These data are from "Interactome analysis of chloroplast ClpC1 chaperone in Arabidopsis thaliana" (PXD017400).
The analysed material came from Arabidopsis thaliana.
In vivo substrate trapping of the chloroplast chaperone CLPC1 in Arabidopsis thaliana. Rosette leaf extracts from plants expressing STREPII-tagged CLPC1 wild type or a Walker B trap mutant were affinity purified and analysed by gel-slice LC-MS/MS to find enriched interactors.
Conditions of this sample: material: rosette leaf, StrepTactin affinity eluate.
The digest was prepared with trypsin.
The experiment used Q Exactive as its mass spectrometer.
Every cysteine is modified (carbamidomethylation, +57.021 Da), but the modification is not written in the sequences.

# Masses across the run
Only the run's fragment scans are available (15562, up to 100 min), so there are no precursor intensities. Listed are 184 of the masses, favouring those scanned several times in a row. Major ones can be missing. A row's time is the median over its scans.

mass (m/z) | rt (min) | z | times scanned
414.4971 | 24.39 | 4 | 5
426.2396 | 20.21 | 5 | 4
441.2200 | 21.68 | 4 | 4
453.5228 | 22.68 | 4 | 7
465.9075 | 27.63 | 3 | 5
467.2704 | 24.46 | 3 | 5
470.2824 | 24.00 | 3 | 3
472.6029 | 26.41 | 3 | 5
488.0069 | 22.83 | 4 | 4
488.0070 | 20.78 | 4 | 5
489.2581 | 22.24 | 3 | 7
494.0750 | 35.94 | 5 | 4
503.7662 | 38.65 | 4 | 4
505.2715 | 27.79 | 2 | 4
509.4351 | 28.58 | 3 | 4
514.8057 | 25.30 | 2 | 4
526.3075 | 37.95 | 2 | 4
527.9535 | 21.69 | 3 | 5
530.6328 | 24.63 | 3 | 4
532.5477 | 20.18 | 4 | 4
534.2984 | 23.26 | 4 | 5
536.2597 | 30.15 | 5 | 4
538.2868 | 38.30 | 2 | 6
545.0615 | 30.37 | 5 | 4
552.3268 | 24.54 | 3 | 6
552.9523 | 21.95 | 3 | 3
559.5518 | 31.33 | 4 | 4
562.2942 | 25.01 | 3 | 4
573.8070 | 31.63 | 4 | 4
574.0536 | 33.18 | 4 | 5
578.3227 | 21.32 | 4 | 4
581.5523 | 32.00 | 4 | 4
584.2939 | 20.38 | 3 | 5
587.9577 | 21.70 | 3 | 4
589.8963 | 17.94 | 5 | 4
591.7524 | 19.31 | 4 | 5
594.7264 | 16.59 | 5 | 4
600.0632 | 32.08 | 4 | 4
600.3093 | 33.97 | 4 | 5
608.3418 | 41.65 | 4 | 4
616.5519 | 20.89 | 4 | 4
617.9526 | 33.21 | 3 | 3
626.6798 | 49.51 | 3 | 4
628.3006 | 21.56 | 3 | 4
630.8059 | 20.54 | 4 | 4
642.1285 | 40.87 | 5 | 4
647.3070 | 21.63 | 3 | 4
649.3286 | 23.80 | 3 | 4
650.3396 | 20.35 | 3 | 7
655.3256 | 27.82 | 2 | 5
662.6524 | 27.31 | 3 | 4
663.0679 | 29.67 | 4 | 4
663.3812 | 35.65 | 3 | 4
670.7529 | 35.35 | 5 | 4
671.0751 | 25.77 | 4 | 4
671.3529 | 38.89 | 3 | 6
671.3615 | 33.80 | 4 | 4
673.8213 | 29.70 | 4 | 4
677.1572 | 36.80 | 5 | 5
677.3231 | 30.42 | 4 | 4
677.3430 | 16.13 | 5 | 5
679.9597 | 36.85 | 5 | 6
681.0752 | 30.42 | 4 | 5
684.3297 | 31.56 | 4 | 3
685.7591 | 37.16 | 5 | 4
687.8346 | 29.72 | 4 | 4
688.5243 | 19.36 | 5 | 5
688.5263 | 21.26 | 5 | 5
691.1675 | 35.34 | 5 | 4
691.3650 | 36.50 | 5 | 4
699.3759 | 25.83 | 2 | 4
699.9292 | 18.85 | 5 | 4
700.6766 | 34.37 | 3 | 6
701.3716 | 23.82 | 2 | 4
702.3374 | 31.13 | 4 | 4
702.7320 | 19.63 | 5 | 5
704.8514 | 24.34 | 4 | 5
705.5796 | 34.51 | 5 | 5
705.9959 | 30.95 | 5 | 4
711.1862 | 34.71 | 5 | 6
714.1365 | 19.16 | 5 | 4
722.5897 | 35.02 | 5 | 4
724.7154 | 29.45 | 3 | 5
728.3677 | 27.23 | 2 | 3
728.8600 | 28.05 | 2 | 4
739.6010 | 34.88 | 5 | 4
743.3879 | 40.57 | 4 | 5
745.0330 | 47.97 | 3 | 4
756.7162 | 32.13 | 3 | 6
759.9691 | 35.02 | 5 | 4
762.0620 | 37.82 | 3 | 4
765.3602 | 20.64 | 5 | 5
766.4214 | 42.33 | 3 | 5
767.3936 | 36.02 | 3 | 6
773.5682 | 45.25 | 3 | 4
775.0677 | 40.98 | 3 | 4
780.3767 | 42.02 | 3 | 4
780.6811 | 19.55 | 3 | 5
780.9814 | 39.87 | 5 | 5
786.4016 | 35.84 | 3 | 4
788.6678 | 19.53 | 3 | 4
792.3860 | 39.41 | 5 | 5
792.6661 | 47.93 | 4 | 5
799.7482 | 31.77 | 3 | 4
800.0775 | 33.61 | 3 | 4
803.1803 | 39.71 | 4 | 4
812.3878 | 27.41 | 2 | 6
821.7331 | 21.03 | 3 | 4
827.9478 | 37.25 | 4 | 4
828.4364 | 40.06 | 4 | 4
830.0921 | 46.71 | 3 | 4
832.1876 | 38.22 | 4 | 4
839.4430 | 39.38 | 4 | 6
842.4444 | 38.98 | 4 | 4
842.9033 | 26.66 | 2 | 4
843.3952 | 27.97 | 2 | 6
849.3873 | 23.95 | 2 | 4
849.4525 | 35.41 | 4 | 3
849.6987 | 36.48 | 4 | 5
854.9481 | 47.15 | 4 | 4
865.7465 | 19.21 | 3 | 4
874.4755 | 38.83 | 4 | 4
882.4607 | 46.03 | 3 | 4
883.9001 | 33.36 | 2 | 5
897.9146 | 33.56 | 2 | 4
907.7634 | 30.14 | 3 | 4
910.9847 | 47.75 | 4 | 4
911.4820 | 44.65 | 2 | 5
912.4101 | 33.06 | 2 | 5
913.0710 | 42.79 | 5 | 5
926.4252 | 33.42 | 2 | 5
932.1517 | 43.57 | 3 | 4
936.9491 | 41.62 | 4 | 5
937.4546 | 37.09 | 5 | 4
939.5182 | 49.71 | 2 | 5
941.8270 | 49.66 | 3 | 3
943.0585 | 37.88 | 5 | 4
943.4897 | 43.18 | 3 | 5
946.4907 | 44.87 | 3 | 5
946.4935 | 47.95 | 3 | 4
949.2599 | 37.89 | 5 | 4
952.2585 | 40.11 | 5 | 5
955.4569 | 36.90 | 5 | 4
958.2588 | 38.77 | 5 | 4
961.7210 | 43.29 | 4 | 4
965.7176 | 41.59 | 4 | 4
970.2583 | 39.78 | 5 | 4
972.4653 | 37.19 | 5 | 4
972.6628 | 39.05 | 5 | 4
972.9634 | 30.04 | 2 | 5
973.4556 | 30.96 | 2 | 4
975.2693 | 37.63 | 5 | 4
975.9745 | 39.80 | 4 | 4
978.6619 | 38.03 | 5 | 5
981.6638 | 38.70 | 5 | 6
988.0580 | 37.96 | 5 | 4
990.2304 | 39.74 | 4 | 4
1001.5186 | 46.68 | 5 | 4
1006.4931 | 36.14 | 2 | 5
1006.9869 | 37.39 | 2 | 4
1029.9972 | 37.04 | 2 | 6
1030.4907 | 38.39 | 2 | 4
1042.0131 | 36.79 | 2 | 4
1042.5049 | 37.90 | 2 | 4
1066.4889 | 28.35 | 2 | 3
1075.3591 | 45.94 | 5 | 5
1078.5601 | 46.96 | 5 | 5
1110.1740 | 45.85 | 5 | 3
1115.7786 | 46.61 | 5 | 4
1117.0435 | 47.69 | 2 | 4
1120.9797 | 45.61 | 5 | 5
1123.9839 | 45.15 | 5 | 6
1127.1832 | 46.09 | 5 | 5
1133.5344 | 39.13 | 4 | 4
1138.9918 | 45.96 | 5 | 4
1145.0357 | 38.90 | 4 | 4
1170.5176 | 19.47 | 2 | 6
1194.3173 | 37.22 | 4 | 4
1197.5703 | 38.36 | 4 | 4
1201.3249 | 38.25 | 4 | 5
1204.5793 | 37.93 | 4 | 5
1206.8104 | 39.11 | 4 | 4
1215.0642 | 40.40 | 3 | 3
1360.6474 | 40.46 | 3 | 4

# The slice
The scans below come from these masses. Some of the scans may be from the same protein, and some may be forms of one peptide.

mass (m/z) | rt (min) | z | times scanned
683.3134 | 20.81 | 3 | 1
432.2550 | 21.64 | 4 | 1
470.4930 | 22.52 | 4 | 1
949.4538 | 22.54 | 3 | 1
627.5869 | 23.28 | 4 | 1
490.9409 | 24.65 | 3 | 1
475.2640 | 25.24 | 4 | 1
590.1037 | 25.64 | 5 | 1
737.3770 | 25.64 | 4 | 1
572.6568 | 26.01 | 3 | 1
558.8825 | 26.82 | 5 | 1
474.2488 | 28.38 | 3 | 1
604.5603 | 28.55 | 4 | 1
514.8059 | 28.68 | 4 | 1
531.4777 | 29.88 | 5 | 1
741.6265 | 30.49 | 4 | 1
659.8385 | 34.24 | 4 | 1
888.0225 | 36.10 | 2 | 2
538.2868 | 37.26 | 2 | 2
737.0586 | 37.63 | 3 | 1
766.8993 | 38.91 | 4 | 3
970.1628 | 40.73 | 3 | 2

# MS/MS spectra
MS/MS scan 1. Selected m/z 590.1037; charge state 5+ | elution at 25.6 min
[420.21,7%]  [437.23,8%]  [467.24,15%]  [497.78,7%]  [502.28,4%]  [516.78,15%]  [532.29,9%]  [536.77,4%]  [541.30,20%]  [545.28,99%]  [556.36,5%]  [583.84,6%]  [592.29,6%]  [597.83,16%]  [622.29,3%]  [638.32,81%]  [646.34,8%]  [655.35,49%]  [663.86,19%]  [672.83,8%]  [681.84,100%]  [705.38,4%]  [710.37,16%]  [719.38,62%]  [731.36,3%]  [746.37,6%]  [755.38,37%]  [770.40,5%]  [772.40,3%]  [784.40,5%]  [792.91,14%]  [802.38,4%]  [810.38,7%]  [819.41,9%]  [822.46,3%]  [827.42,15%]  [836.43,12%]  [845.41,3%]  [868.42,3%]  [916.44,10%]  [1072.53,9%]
First choice: RLTGKHETASIDQFSWGVANRGCSIR
Conf.: 99%
Alternative assignments: none in contention
Peak labels: 437.23: b12+++, 467.24: y8++, 497.78: b9++, 516.78: y9++, 532.29: b10-H2O++, 536.77: y10-NH3++, 541.30: b10++, 545.28: y10++, 556.36: b5+, 592.29: y5+, 597.83: b11++, 638.32: y11++, 646.34: b12-H2O++, 655.35: b12++, 672.83: y12-H2O++, 681.84: y12++, 710.37: b13-H2O++, 719.38: b13++, 731.36: y6-NH3+, 746.37: y13-H2O++, 755.38: y13++, 784.40: b14-NH3++, 792.91: b14++, 819.41: y14++, 822.46: b7+, 827.42: b15-H2O++, 836.43: b15++, 845.41: y7-NH3+, 916.44: y8-NH3+, 1072.53: y10-NH3+

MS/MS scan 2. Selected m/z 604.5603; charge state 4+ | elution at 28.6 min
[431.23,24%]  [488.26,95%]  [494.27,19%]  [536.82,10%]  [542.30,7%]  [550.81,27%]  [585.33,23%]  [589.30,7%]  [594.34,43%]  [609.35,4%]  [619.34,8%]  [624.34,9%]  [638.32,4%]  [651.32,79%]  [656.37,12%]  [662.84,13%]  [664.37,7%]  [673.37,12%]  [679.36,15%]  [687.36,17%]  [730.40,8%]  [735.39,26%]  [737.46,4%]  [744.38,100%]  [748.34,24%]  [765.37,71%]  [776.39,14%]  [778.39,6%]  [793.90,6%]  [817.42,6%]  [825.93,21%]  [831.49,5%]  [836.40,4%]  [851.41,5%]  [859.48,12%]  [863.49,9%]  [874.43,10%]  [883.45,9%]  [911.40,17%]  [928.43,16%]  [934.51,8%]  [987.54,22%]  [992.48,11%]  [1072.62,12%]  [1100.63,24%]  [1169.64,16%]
First choice: SYKGRGPIQLSWNYNYGQAGR
Conf.: 90%
Alternative assignments: none in contention
Peak labels: 431.23: y4+, 488.26: y5+, 494.27: b9++, 542.30: b10-NH3++, 550.81: b10++, 585.33: b11-H2O++, 594.34: b11++, 651.32: y6+, 687.36: b12++, 735.39: b13-H2O++, 744.38: b13++, 748.34: y7-NH3+, 765.37: y7+, 817.42: b14-NH3++, 825.93: b14++, 831.49: a8+, 859.48: b8+, 874.43: b15-NH3++, 911.40: y8-NH3+, 928.43: y8+, 987.54: b9+, 1072.62: a10+, 1100.63: b10+, 1169.64: b11-H2O+

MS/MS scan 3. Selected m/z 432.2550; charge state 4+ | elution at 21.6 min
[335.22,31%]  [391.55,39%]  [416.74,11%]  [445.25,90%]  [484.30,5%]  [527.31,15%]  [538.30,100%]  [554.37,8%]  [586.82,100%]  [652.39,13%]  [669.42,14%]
First choice: KKPVTPWGYPALGRR
Conf.: 90%
Alternative assignments: none in contention
Peak labels: 335.22: y6++, 391.55: y10+++, 416.74: y7++, 445.25: y8++, 484.30: y4-NH3+, 538.30: y9++, 554.37: b5+, 586.82: y10++, 652.39: y6-NH3+, 669.42: y6+

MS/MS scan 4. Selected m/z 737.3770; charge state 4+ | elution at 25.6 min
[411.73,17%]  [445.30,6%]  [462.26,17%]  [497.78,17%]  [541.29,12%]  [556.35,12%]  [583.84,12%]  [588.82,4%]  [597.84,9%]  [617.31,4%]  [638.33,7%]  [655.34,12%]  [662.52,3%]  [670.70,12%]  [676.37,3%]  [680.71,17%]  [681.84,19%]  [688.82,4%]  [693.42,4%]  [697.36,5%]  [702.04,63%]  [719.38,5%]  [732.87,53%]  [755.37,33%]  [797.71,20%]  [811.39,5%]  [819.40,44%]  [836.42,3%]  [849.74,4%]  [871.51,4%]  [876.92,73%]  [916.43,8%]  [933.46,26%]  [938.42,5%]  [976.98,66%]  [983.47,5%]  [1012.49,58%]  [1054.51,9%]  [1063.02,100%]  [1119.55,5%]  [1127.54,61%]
The same neutral mass as scan 1, in a different charge state and at about the same time. Shared peaks include that scan's b11++, b12++, b13++, b15++, y11++, y12++, y13++ and y14++.
First choice: RLTGKHETASIDQFSWGVANRGCSIR
Conf.: 90%
Alternative assignments: none in contention
Peak labels: 411.73: b7++, 462.26: b8++, 497.78: b9++, 541.29: b10++, 556.35: b5+, 588.82: b11-H2O++, 597.84: b11++, 638.33: y11++, 655.34: b12++, 681.84: y12++, 693.42: b6+, 719.38: b13++, 732.87: parent-H2O++++, 755.37: y13++, 797.71: y21+++, 819.40: y14++, 836.42: b15++, 876.92: y15++, 933.46: y8+, 976.98: y17++, 1012.49: y18++, 1054.51: y19-NH3++, 1063.02: y19++, 1127.54: y20++

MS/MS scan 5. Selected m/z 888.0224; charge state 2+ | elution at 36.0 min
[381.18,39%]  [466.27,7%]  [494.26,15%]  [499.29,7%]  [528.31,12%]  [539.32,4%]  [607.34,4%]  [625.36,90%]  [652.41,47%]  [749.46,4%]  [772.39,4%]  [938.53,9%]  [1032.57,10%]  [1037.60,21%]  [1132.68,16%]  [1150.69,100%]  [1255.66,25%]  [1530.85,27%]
First choice: VLGTQPKLAELPPGEII
Conf.: 90%
Alternative assignments: none in contention
Peak labels: 381.18: int(PPGE), 494.26: int(PPGEI), 499.29: b5+, 539.32: int(PKLAE), 607.34: y6-H2O+, 625.36: y6+, 652.41: int(PKLAEL), 938.53: y9+, 1037.60: b10+, 1132.68: b11-H2O+, 1150.69: b11+, 1530.85: b15+

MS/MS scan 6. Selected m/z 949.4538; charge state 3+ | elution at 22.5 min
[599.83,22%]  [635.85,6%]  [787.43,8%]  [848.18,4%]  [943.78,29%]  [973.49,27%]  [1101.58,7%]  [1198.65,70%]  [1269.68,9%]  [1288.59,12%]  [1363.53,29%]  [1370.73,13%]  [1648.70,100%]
First choice: (+42.01)-ASENNGSRSDSESITAPKADSTVVEPR
Conf.: 90%
Alternative assignments: none in contention
Peak labels: 599.83: y11++, 787.43: y7+, 943.78: parent-NH3+++, 973.49: y9+, 1198.65: y11+, 1269.68: y12+, 1363.53: b13+, 1370.73: y13+, 1648.70: b16+

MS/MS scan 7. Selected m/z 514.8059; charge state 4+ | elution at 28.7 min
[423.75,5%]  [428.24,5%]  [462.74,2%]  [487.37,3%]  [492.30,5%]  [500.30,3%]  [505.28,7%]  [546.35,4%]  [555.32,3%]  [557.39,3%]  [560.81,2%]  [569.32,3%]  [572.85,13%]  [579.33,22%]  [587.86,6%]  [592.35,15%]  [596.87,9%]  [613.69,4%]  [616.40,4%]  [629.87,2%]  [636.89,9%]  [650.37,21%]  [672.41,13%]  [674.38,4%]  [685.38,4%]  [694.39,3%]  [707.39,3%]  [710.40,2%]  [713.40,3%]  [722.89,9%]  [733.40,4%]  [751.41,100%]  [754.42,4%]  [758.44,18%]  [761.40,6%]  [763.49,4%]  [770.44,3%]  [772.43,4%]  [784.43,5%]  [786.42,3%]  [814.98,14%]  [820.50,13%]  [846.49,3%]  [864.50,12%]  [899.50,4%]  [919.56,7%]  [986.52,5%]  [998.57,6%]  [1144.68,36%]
First choice: AKEVLGWKPQVGFEKLVK
Conf.: 99%
Alternative assignments: none in contention
Peak labels: 560.81: b10-NH3++, 569.32: b10++, 572.85: y10++, 616.40: y5+, 636.89: y11++, 758.44: y13++, 763.49: y6+, 784.43: b7+, 814.98: y14++, 820.50: y7+, 919.56: y8+, 1144.68: y10+

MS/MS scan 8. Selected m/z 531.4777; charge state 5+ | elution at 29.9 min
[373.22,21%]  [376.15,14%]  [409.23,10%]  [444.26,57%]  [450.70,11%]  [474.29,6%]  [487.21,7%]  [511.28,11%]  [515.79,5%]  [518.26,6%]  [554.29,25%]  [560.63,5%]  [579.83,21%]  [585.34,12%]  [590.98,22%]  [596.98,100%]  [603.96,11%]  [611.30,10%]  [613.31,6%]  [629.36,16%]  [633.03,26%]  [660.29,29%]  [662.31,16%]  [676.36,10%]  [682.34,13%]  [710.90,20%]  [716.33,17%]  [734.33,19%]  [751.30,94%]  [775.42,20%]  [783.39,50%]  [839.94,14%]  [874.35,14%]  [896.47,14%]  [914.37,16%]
First choice: QLEFTDIQEEYVKDEQKNLKR
Conf.: 90%
Alternative assignments: none in contention
Peak labels: 515.79: y8++, 518.26: b4+, 579.83: y9++, 629.36: y10++, 710.90: y11++, 716.33: b6-H2O+, 734.33: b6+, 775.42: y12++, 839.94: y13++

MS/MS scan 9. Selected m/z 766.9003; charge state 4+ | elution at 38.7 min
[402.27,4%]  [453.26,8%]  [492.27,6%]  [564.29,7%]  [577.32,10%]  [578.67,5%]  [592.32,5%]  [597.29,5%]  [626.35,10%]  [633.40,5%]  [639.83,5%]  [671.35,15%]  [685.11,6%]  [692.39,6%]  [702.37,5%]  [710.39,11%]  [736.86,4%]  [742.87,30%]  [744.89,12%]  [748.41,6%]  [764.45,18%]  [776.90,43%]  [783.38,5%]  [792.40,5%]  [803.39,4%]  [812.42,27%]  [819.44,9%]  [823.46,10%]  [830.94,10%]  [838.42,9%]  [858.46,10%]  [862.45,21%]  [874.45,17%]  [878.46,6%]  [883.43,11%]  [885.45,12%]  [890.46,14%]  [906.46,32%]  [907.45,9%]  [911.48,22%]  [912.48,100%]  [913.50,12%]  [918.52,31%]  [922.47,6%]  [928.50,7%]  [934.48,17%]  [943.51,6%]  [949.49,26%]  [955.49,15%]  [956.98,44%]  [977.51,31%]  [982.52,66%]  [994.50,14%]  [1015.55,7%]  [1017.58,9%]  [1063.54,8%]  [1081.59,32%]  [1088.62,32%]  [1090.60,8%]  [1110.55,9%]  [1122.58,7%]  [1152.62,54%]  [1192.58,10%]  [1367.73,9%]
First choice: SLEPQNLKELTSTAGEDVAVAM(+15.99)NTFVKR
Conf.: 90%
Alternative assignments: none in contention
Peak labels: 626.35: y11++, 744.89: y14-CH4SO++, 764.45: y6+, 776.90: y14++, 812.42: y15++, 906.46: y17++, 907.45: b17++, 911.48: y7+, 912.48: y25+++, 918.52: y8-CH4SO+, 955.49: y26+++, 956.98: b18++, 982.52: y8+, 1081.59: y9+, 1152.62: b10+

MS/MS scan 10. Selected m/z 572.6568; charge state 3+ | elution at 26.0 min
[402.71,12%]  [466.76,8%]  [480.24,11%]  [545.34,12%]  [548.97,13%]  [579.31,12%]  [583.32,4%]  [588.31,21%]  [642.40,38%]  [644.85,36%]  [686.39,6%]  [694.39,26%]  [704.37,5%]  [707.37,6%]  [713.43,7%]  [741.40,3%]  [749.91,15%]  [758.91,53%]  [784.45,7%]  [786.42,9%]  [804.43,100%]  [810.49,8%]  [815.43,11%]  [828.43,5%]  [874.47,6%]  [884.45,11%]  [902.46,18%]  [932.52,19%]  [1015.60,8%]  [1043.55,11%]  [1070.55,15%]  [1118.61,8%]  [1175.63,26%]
Against scan 7, the neutral mass is about 340.25 Da lighter. Shared peaks include scan 7's b7+. Moved by the same mass, divided by the ion's charge: that scan's y7+ to 480.24 (y4+ here), y8+ to 579.31 (y5+ here), y10+ to 804.43 (y7+ here), y10++ to 402.71 (y7++ here), y11++ to 466.76 (y8++ here).
First choice: AKEVLGWKPQVGFEK
Conf.: 99%
Alternative assignments: none in contention
Peak labels: 402.71: y7++, 466.76: y8++, 480.24: y4+, 548.97: y14+++, 579.31: y5+, 588.31: y10++, 644.85: y11++, 694.39: y12++, 707.37: y6+, 749.91: y13-H2O++, 758.91: y13++, 784.45: b7+, 786.42: y7-H2O+, 804.43: y7+, 932.52: y8+, 1118.61: y9+, 1175.63: y10+

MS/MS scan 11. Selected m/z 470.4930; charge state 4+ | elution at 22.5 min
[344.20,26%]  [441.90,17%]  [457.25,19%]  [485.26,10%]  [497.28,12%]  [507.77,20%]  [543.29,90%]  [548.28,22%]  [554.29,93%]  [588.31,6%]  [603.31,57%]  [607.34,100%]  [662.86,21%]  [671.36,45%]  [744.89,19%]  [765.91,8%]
First choice: AFGDFQKATPEERNLR
Conf.: 99%
Alternative assignments: none in contention
Peak labels: 344.20: y5++, 457.25: y7++, 507.77: y8++, 543.29: y9++, 554.29: y14+++, 603.31: y15+++, 607.34: y10++, 662.86: y11-NH3++, 671.36: y11++, 744.89: y12++

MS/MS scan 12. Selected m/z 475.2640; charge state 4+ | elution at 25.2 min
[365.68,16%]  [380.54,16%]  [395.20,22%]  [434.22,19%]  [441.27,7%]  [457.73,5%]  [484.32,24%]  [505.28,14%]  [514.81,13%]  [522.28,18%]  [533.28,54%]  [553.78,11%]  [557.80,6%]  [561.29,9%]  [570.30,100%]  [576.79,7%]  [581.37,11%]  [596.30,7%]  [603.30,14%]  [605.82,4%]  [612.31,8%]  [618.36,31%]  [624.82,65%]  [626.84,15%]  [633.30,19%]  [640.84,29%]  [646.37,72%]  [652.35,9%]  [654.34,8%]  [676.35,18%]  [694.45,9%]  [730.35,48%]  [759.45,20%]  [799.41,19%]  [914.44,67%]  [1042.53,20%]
First choice: NRYVILPKDFEKGYR
Conf.: 99%
Alternative assignments: none in contention
Peak labels: 380.54: y9+++, 395.20: y3+, 434.22: b3+, 457.73: y7++, 533.28: b4+, 561.29: y9-H2O++, 570.30: y9++, 626.84: y10++, 646.37: b5+, 652.35: y5+, 759.45: b6+, 799.41: y6+, 914.44: y7+, 1042.53: y8+

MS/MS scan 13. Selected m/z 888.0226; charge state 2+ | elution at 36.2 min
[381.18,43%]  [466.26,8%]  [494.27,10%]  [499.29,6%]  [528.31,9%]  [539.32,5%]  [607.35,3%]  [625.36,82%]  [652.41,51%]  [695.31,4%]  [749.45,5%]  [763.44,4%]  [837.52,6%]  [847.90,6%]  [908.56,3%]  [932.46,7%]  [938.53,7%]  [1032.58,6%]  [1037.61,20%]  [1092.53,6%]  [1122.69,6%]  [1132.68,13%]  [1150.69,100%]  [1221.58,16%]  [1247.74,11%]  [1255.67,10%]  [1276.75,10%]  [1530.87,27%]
The same precursor as scan 5 and at about the same time. The peaks in common include scan 5's b5+, b10+, b11+, b15+, y6+ and y9+.
First choice: VLGTQPKLAELPPGEII
Conf.: 90%
Alternative assignments: none in contention
Peak labels: 381.18: int(PPGE), 494.27: int(PPGEI), 499.29: b5+, 528.31: y5+, 539.32: int(PKLAE), 607.35: y6-H2O+, 625.36: y6+, 652.41: int(PKLAEL), 837.52: b8+, 908.56: b9+, 938.53: y9+, 1037.61: b10+, 1122.69: a11+, 1132.68: b11-H2O+, 1150.69: b11+, 1247.74: b12+, 1276.75: y12+, 1530.87: b15+

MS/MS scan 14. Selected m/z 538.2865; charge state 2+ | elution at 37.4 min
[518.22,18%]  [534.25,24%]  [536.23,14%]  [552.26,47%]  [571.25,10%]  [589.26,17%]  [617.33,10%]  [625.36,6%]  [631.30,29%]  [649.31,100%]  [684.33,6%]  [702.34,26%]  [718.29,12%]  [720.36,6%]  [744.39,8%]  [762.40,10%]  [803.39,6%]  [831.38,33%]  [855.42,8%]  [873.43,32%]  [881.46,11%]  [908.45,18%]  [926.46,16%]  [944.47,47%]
First choice: LAELPPGEII plus an aluminium ion in place of three protons (+23.958 Da), site not determined
Conf.: 90%
Alternative assignments: none in contention
Peak labels: 518.22: int(PPGE(+23.96)I), 534.25: y5-H2O+, 552.26: y5+, 631.30: y6-H2O+, 649.31: y6+, 744.39: y7-H2O+, 762.40: y7+, 803.39: a8+, 831.38: b8+, 873.43: y8-H2O+, 926.46: b9-H2O+, 944.47: b9+

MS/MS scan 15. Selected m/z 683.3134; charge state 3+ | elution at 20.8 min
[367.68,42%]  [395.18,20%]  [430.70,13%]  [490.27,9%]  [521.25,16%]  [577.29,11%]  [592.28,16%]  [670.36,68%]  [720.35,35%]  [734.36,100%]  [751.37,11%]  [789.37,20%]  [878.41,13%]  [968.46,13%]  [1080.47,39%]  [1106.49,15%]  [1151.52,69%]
First choice: RSYNAQSASDAYPM(+15.99)DISR
Conf.: 90%
Alternative assignments: none in contention
Peak labels: 367.68: y6++, 430.70: b8-H2O++, 521.25: b4+, 592.28: b5+, 670.36: y6-CH4SO+, 720.35: b6+, 734.36: y6+, 789.37: b7-H2O+, 878.41: b8+, 968.46: y8+, 1080.47: b10+, 1151.52: b11+

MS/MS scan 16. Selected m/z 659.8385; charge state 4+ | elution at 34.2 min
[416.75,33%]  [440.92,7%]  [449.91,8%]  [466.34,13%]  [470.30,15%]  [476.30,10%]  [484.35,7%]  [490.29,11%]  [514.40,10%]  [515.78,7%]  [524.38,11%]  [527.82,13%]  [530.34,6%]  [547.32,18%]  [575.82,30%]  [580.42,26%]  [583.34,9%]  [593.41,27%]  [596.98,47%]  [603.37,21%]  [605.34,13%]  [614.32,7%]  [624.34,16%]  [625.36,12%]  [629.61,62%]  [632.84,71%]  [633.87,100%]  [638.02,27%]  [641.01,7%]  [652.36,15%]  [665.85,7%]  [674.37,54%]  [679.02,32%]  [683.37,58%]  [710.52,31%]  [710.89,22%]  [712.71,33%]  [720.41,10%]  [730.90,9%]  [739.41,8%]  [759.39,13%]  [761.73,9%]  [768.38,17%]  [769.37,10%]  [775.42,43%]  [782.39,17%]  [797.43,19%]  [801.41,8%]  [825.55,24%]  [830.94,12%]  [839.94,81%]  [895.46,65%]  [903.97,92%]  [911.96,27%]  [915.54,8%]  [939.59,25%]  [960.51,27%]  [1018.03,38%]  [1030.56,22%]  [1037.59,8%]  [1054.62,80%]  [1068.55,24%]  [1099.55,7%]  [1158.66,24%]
Compared with scan 8, the neutral mass is about 17.03 Da lighter. The peaks in common include that scan's y8++, y11++, y12++ and y13++.
First choice: (-17.03)-QLEFTDIQEEYVKDEQKNLKR
Conf.: 99%
Alternative assignments: none in contention
Peak labels: 515.78: y8++, 530.34: y4+, 679.02: y16+++, 710.89: y11++, 712.71: y17+++, 761.73: y18+++, 775.42: y12++, 830.94: y13-H2O++, 839.94: y13++, 895.46: y14-NH3++, 903.97: y14++, 915.54: y7+, 960.51: y15++, 1018.03: y16++, 1030.56: y8+, 1068.55: y17++, 1158.66: y9+

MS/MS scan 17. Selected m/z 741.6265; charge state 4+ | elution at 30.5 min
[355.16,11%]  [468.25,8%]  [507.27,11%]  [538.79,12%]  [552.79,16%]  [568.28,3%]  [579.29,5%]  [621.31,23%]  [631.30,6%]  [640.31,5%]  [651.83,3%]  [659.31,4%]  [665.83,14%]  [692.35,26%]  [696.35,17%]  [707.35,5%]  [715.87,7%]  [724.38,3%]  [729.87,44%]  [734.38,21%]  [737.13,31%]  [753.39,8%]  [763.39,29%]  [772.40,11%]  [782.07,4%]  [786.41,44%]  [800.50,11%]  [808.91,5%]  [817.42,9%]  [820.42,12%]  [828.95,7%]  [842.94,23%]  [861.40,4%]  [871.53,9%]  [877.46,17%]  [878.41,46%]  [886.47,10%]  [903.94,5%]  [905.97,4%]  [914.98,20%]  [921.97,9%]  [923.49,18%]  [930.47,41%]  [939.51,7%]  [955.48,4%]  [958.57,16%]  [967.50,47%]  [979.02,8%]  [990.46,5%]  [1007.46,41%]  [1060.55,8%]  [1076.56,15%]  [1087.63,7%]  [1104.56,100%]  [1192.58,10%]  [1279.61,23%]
First choice: TGTYRQLFHPEQLISGKEDAANNFAR
Conf.: 99%
Alternative assignments: none in contention
Peak labels: 355.16: int(PEQ), 468.25: int(PEQL), 507.27: y4+, 552.79: b9++, 568.28: y10++, 579.29: b5+, 621.31: y5+, 631.30: y12-H2O++, 640.31: y12++, 665.83: b11++, 692.35: y6+, 707.35: b6+, 729.87: b12++, 734.38: b19+++, 737.13: parent-H2O++++, 753.39: y14++, 763.39: y7+, 786.41: b13++, 808.91: y15-NH3++, 817.42: y15++, 820.42: b7+, 842.94: b14++, 877.46: b15-H2O++, 878.41: y8+, 886.47: b15++, 905.97: b16-H2O++, 914.98: b16++, 930.47: y17++, 939.51: a8+, 967.50: b8+, 979.02: b17++, 1007.46: y9+, 1076.56: a9+, 1104.56: b9+, 1192.58: y11+, 1279.61: y12+

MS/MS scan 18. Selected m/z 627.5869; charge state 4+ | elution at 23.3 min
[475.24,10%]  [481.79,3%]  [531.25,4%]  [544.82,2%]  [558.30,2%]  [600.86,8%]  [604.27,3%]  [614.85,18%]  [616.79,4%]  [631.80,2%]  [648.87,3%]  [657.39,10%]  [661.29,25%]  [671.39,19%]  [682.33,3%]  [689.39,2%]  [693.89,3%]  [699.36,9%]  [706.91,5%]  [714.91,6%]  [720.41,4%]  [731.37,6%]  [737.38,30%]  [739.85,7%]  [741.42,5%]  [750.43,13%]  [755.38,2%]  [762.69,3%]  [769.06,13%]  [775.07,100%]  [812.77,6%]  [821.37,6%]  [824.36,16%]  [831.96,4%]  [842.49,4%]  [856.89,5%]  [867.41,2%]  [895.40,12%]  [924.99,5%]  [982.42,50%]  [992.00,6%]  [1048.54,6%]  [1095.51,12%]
First choice: AILNLSLRHKEHISAYGEGNER
Conf.: 99%
Alternative assignments: none in contention
Peak labels: 604.27: y5+, 616.79: y11++, 661.29: y6+, 699.36: y18+++, 706.91: b12++, 737.38: y19+++, 775.07: y20+++, 812.77: y21+++, 824.36: y7+, 842.49: b15++, 895.40: y8+, 982.42: y9+, 992.00: y17++, 1048.54: y18++, 1095.51: y10+

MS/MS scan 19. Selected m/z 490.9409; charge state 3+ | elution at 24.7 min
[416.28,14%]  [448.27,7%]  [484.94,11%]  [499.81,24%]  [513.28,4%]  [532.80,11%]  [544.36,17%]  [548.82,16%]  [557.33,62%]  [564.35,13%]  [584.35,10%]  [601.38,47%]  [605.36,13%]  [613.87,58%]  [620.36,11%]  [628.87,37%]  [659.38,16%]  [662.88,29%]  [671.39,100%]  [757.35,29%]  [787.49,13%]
First choice: (+42.01)-SDLDRQIGQLKR
Conf.: 99%
Alternative assignments: none in contention
Peak labels: 484.94: parent-H2O+++, 499.81: y8++, 513.28: int(LDRQ), 544.36: y4+, 548.82: y9-NH3++, 557.33: y9++, 584.35: y5-NH3+, 601.38: y5+, 605.36: y10-NH3++, 613.87: y10++, 662.88: y11-NH3++, 671.39: y11++, 757.35: b6+

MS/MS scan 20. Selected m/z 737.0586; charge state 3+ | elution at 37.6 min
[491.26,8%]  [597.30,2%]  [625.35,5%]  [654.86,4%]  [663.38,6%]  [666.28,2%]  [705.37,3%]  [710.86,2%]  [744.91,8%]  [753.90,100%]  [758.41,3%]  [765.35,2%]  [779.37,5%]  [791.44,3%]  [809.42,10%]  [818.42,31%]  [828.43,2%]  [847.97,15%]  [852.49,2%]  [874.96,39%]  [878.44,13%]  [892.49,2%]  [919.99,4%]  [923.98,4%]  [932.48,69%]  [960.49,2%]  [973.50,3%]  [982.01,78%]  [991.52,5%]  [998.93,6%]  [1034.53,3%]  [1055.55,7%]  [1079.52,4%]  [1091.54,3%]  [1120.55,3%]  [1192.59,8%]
First choice: VFVDLEPTVIDEVRTGTYR
Conf.: 99%
Alternative assignments: none in contention
Peak labels: 491.26: y8++, 597.30: y5+, 705.37: y12++, 753.90: y13++, 809.42: y14-H2O++, 818.42: y14++, 874.96: y15++, 932.48: y16++, 973.50: y17-NH3++, 982.01: y17++, 1055.55: y18++, 1079.52: y9-NH3+

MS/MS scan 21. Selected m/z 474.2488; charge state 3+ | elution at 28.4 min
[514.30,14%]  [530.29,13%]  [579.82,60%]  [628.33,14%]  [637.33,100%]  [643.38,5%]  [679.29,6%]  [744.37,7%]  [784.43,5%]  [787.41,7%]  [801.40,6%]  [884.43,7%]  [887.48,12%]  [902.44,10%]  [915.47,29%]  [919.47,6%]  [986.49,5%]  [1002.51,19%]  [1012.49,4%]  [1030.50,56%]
First choice: FDMERVLGTQPK
Conf.: 99%
Alternative assignments: none in contention
Peak labels: 514.30: y9++, 530.29: y5+, 579.82: y10++, 628.33: y11-H2O++, 637.33: y11++, 643.38: y6+, 679.29: b5+

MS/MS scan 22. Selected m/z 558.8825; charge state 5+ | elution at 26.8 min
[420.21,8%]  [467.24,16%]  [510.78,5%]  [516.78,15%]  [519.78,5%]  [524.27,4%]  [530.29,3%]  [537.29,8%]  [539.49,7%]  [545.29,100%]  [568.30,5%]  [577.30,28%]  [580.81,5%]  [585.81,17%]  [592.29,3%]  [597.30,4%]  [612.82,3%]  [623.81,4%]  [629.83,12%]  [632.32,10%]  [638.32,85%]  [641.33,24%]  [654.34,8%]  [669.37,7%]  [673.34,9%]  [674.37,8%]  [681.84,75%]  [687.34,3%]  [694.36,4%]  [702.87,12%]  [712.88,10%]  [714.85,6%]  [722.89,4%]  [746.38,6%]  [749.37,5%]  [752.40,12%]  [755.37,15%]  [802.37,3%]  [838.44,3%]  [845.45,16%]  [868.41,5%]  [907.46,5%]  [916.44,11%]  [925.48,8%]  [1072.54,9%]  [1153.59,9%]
Compared with scan 4, this peptide measures about 156.10 Da lighter. Shared peaks include scan 4's y11++, y12++ and y13++. Shifted by that mass, divided by the ion's charge: scan 4's b11++ to 519.78 (b10++ here), b12++ to 577.30 (b11++ here), b13++ to 641.33 (b12++ here).
First choice: LTGKHETASIDQFSWGVANRGCSIR
Conf.: 90%
Alternative assignments: none in contention
Peak labels: 467.24: y8++, 510.78: b10-H2O++, 516.78: y9++, 519.78: b10++, 545.29: y10++, 568.30: b11-H2O++, 577.30: b11++, 592.29: y5+, 632.32: b12-H2O++, 638.32: y11++, 641.33: b12++, 681.84: y12++, 714.85: b13++, 746.38: y13-H2O++, 749.37: b14-H2O++, 755.37: y13++, 838.44: b8+, 868.41: y15-NH3++, 907.46: b9-H2O+, 916.44: y8-NH3+, 925.48: b9+, 1072.54: y10-NH3+, 1153.59: b11+

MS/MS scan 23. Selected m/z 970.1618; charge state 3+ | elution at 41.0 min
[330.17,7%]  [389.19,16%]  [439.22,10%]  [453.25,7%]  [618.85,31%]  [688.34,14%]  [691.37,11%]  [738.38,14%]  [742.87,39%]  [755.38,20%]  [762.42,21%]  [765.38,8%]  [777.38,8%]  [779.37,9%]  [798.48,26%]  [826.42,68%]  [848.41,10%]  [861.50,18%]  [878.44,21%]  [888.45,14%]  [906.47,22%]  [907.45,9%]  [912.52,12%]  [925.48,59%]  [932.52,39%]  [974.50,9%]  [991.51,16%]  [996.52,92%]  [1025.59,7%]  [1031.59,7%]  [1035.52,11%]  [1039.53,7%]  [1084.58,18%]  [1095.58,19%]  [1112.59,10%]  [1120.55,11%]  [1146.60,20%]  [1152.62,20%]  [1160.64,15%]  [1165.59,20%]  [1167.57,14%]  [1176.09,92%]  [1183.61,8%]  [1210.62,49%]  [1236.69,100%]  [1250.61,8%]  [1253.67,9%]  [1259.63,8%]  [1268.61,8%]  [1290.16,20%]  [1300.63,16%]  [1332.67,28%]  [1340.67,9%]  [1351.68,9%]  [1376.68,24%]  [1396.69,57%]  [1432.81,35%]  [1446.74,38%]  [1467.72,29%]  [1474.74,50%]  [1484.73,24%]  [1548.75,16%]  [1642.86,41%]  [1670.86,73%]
Compared with scan 9, this peptide measures about 156.11 Da lighter. The peaks in common include scan 9's b10+ and b17++. Shifted by that mass: scan 9's y7+ to 755.38 (y6+ here), y8+ to 826.42 (y7+ here), y9+ to 925.48 (y8+ here).
First choice: SLEPQNLKELTSTAGEDVAVAM(+15.99)NTFVK
Conf.: 90%
Alternative assignments: none in contention
Peak labels: 330.17: b3+, 453.25: int(PQNL), 755.38: y6+, 762.42: y7-CH4SO+, 765.38: b7-NH3+, 826.42: y7+, 907.45: b17++, 925.48: y8+, 932.52: y9-CH4SO+, 996.52: y9+, 1031.59: y10-CH4SO+, 1039.53: b9+, 1095.58: y10+, 1152.62: b10+, 1210.62: y11+, 1253.67: b11+, 1290.16: y24++, 1396.69: y13+, 1467.72: y14+
Likely interfering peptide: FGGPEVFELRENVPVPNLNPNEVLVK (3+), giving 912.52: y8+, 1236.69: y11+, 1432.81: y13+, 1474.74: b13+, 1670.86: b15+

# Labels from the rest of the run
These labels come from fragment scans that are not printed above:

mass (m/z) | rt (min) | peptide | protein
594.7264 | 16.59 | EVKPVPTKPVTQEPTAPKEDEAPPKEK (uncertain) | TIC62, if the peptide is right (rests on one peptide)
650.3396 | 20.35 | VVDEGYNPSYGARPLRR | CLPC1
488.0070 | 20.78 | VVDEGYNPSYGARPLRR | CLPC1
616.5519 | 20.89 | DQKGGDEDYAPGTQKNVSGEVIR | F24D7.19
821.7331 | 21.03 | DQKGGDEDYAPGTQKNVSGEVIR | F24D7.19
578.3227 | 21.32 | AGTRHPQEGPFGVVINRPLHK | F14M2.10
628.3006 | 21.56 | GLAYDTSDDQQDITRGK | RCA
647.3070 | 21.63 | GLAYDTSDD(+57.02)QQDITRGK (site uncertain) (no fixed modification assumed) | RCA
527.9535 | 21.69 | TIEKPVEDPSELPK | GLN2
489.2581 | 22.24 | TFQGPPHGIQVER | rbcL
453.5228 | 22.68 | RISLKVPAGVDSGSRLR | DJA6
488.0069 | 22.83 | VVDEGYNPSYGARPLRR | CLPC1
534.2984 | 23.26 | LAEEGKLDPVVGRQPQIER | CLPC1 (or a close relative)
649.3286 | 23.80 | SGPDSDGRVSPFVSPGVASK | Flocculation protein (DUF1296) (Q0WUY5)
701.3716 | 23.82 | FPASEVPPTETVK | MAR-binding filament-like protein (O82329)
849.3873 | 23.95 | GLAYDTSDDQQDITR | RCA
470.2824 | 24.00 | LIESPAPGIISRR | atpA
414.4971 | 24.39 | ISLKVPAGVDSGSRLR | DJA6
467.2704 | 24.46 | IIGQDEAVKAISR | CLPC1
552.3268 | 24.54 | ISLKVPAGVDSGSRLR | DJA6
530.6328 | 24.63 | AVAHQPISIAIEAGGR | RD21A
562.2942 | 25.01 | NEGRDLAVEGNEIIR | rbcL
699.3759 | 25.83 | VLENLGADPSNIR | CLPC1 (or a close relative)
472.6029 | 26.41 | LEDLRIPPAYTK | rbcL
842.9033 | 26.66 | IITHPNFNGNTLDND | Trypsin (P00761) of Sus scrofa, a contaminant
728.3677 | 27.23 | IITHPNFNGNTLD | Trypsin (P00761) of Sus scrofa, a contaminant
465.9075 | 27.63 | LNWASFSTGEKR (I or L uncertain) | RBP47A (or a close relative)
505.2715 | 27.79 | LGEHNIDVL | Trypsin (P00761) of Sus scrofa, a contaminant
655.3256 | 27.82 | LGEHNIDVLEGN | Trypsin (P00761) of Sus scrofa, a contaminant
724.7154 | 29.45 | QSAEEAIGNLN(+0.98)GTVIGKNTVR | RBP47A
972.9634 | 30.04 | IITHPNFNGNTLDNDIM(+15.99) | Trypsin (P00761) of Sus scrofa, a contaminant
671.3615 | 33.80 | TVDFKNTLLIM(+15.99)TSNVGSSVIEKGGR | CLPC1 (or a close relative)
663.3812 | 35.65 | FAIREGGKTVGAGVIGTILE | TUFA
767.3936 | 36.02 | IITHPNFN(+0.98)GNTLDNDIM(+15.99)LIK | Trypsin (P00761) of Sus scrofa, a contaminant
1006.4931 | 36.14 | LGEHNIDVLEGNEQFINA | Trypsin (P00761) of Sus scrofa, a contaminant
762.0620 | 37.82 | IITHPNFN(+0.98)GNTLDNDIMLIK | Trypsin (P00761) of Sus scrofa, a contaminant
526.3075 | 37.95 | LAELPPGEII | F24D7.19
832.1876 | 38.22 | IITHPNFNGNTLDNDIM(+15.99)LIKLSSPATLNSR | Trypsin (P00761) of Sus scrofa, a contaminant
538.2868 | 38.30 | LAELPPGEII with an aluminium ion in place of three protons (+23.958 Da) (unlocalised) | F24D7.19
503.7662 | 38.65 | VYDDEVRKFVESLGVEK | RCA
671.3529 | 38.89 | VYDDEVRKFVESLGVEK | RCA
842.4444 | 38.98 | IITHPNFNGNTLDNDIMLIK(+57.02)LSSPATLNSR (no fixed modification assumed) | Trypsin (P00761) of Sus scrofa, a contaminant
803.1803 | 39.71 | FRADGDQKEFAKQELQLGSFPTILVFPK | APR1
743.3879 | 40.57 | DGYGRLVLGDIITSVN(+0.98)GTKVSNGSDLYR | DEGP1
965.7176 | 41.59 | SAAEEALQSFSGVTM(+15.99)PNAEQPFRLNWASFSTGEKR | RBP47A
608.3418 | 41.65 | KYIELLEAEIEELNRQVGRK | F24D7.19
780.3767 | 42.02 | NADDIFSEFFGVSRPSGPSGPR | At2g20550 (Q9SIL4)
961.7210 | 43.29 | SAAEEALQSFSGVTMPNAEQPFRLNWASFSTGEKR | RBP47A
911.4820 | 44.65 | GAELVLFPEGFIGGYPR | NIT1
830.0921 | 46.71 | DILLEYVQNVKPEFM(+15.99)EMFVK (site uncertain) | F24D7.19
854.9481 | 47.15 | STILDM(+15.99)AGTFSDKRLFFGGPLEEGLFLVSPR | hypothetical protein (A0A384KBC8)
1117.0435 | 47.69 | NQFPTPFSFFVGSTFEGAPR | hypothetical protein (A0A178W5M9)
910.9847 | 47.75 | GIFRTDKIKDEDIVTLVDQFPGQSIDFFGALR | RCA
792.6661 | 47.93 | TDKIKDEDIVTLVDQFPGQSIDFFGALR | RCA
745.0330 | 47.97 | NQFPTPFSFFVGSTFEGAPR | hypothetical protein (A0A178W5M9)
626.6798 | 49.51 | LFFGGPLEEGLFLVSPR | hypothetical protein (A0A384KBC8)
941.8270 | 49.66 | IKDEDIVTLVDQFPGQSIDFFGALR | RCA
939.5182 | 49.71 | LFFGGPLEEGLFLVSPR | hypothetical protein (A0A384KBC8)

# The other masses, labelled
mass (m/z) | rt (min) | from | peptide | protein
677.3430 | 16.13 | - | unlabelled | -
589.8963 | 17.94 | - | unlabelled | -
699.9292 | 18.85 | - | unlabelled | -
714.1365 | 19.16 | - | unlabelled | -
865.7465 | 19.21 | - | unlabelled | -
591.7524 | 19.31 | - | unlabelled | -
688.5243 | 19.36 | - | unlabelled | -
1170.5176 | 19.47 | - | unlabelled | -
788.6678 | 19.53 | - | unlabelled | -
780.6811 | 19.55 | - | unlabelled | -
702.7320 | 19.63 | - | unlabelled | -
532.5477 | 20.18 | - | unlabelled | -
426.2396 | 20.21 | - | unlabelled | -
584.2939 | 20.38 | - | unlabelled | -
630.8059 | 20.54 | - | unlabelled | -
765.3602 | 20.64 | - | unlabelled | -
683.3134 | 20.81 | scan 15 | RSYNAQSASDAYPM(+15.99)DISR | At1g29670
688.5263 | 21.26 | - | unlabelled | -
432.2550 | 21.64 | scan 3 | KKPVTPWGYPALGRR | rpl2-A
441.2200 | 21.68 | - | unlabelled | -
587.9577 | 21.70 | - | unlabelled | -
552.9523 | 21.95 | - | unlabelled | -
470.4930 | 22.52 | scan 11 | AFGDFQKATPEERNLR | TKL-1
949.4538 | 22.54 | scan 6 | (+42.01)-ASENNGSRSDSESITAPKADSTVVEPR | MUR1
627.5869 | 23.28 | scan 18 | AILNLSLRHKEHISAYGEGNER | GLN2
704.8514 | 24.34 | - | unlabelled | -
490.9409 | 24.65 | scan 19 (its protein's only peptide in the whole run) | (+42.01)-SDLDRQIGQLKR | PPX1 (rests on one peptide)
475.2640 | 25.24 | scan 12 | NRYVILPKDFEKGYR | RPT3
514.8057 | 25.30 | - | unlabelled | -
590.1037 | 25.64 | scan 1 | RLTGKHETASIDQFSWGVANRGCSIR | GLN2
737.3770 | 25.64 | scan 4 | RLTGKHETASIDQFSWGVANRGCSIR | GLN2
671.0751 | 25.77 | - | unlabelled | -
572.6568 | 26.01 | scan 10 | AKEVLGWKPQVGFEK | MUR1
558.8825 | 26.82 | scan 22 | LTGKHETASIDQFSWGVANRGCSIR | GLN2
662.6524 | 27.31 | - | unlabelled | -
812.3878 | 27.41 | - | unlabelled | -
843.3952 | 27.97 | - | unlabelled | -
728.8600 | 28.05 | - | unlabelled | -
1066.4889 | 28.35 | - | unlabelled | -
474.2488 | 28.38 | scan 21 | FDMERVLGTQPK | F24D7.19
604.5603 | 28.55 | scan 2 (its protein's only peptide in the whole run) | SYKGRGPIQLSWNYNYGQAGR | Glycoside hydrolase family 19 catalytic domain-containing protein (A0A654FL20) (rests on one peptide)
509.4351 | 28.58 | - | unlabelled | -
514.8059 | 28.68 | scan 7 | AKEVLGWKPQVGFEKLVK | MUR1
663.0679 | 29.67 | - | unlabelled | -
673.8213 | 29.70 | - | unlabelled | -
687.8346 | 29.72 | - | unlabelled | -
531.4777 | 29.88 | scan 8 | QLEFTDIQEEYVKDEQKNLKR | RPT3
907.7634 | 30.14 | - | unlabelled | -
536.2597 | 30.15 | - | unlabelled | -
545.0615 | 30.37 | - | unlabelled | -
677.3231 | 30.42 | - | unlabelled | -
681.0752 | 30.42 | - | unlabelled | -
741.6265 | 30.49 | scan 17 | TGTYRQLFHPEQLISGKEDAANNFAR | TUBA2 (or a close relative)
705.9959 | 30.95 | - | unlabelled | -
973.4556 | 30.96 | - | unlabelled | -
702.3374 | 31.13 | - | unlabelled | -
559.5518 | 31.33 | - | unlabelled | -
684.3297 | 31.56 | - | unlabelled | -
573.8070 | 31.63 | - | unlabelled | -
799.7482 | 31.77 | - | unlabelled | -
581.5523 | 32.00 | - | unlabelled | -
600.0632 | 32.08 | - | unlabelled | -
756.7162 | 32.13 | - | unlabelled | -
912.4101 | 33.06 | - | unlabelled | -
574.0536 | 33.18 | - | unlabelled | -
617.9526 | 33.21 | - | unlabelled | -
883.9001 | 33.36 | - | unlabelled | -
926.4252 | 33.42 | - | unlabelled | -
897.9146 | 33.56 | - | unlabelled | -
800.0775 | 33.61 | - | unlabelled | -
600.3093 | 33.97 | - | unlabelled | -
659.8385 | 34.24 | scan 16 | (-17.03)-QLEFTDIQEEYVKDEQKNLKR | RPT3
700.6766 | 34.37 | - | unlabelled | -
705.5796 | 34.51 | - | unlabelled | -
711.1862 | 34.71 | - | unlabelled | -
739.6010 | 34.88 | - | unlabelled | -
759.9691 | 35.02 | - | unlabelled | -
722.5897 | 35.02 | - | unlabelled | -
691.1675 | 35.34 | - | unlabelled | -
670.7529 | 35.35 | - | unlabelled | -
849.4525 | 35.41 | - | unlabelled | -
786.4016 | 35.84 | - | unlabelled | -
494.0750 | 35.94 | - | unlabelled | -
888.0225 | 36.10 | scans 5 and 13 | VLGTQPKLAELPPGEII | F24D7.19
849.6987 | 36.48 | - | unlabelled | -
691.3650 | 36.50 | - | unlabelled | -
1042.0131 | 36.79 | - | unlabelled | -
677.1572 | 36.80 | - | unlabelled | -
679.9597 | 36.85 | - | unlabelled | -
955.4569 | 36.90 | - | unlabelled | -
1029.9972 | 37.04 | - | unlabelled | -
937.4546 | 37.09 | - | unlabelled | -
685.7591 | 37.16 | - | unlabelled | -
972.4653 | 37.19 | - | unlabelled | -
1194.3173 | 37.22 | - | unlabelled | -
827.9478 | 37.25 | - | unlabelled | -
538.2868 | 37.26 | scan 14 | LAELPPGEII with an aluminium ion in place of three protons (+23.958 Da) (unlocalised) | F24D7.19
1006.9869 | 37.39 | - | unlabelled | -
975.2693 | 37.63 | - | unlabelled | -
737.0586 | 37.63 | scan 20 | VFVDLEPTVIDEVRTGTYR | TUBA2 (or a close relative)
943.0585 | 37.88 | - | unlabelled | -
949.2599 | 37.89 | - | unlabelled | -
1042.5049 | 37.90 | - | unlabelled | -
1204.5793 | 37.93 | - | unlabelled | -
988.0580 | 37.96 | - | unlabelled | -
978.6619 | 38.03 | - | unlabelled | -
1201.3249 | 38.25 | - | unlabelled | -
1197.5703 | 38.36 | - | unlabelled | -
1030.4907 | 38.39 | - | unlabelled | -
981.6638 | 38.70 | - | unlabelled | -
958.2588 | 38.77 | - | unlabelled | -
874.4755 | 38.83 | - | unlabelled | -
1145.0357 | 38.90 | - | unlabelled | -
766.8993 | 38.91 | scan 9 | SLEPQNLKELTSTAGEDVAVAM(+15.99)NTFVKR | F24D7.19
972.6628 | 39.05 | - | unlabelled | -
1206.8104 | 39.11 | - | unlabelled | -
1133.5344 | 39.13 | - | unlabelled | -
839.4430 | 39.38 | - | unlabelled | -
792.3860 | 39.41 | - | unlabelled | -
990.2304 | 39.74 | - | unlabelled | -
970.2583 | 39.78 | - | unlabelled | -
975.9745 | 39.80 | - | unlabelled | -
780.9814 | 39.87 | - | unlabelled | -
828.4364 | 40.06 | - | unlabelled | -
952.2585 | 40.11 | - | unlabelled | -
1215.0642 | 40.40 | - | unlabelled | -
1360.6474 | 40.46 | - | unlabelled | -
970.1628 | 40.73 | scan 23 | SLEPQNLKELTSTAGEDVAVAM(+15.99)NTFVK | F24D7.19
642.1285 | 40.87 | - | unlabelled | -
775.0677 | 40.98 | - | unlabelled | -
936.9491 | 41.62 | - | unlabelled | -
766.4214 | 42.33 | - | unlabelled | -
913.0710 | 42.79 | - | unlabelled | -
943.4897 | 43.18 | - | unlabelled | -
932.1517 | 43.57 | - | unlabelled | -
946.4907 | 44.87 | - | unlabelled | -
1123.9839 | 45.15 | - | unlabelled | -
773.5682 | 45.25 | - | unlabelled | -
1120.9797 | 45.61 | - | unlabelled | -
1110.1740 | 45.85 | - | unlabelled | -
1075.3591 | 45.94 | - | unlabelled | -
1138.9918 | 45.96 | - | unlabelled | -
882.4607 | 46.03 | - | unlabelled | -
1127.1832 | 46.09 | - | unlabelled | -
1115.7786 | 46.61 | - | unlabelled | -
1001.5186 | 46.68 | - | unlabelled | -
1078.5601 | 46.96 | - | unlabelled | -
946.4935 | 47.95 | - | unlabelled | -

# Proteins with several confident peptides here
- Scans 1, 4, 18 and 22: 3 peptides of Glutamine synthetase, chloroplastic/mitochondrial (GLN2, Q43127). These scans cover residues 327-374 of its 430 residues.
- Scans 5, 9, 13, 14, 21 and 23: 5 peptides of At1g63610 (F24D7.19, Q9CAC8). These scans cover residues 249-276 and 319-340 of its 340 residues.
- Scans 6, 7 and 10: 3 peptides of GDP-mannose 4,6 dehydratase 2 (MUR1, P93031). These scans cover residues 2-28 and 328-345 of its 373 residues.
- Scans 8, 12 and 16: 2 peptides of 26S proteasome regulatory subunit 6B homolog (RPT3, Q9SEI4). These scans cover residues 40-60 and 380-394 of its 408 residues.
- Scans 17 and 20: 2 peptides of Tubulin alpha-2 chain (TUBA2, B9DGT7). These scans cover residues 66-105 of its 450 residues. Each could also come from a close relative.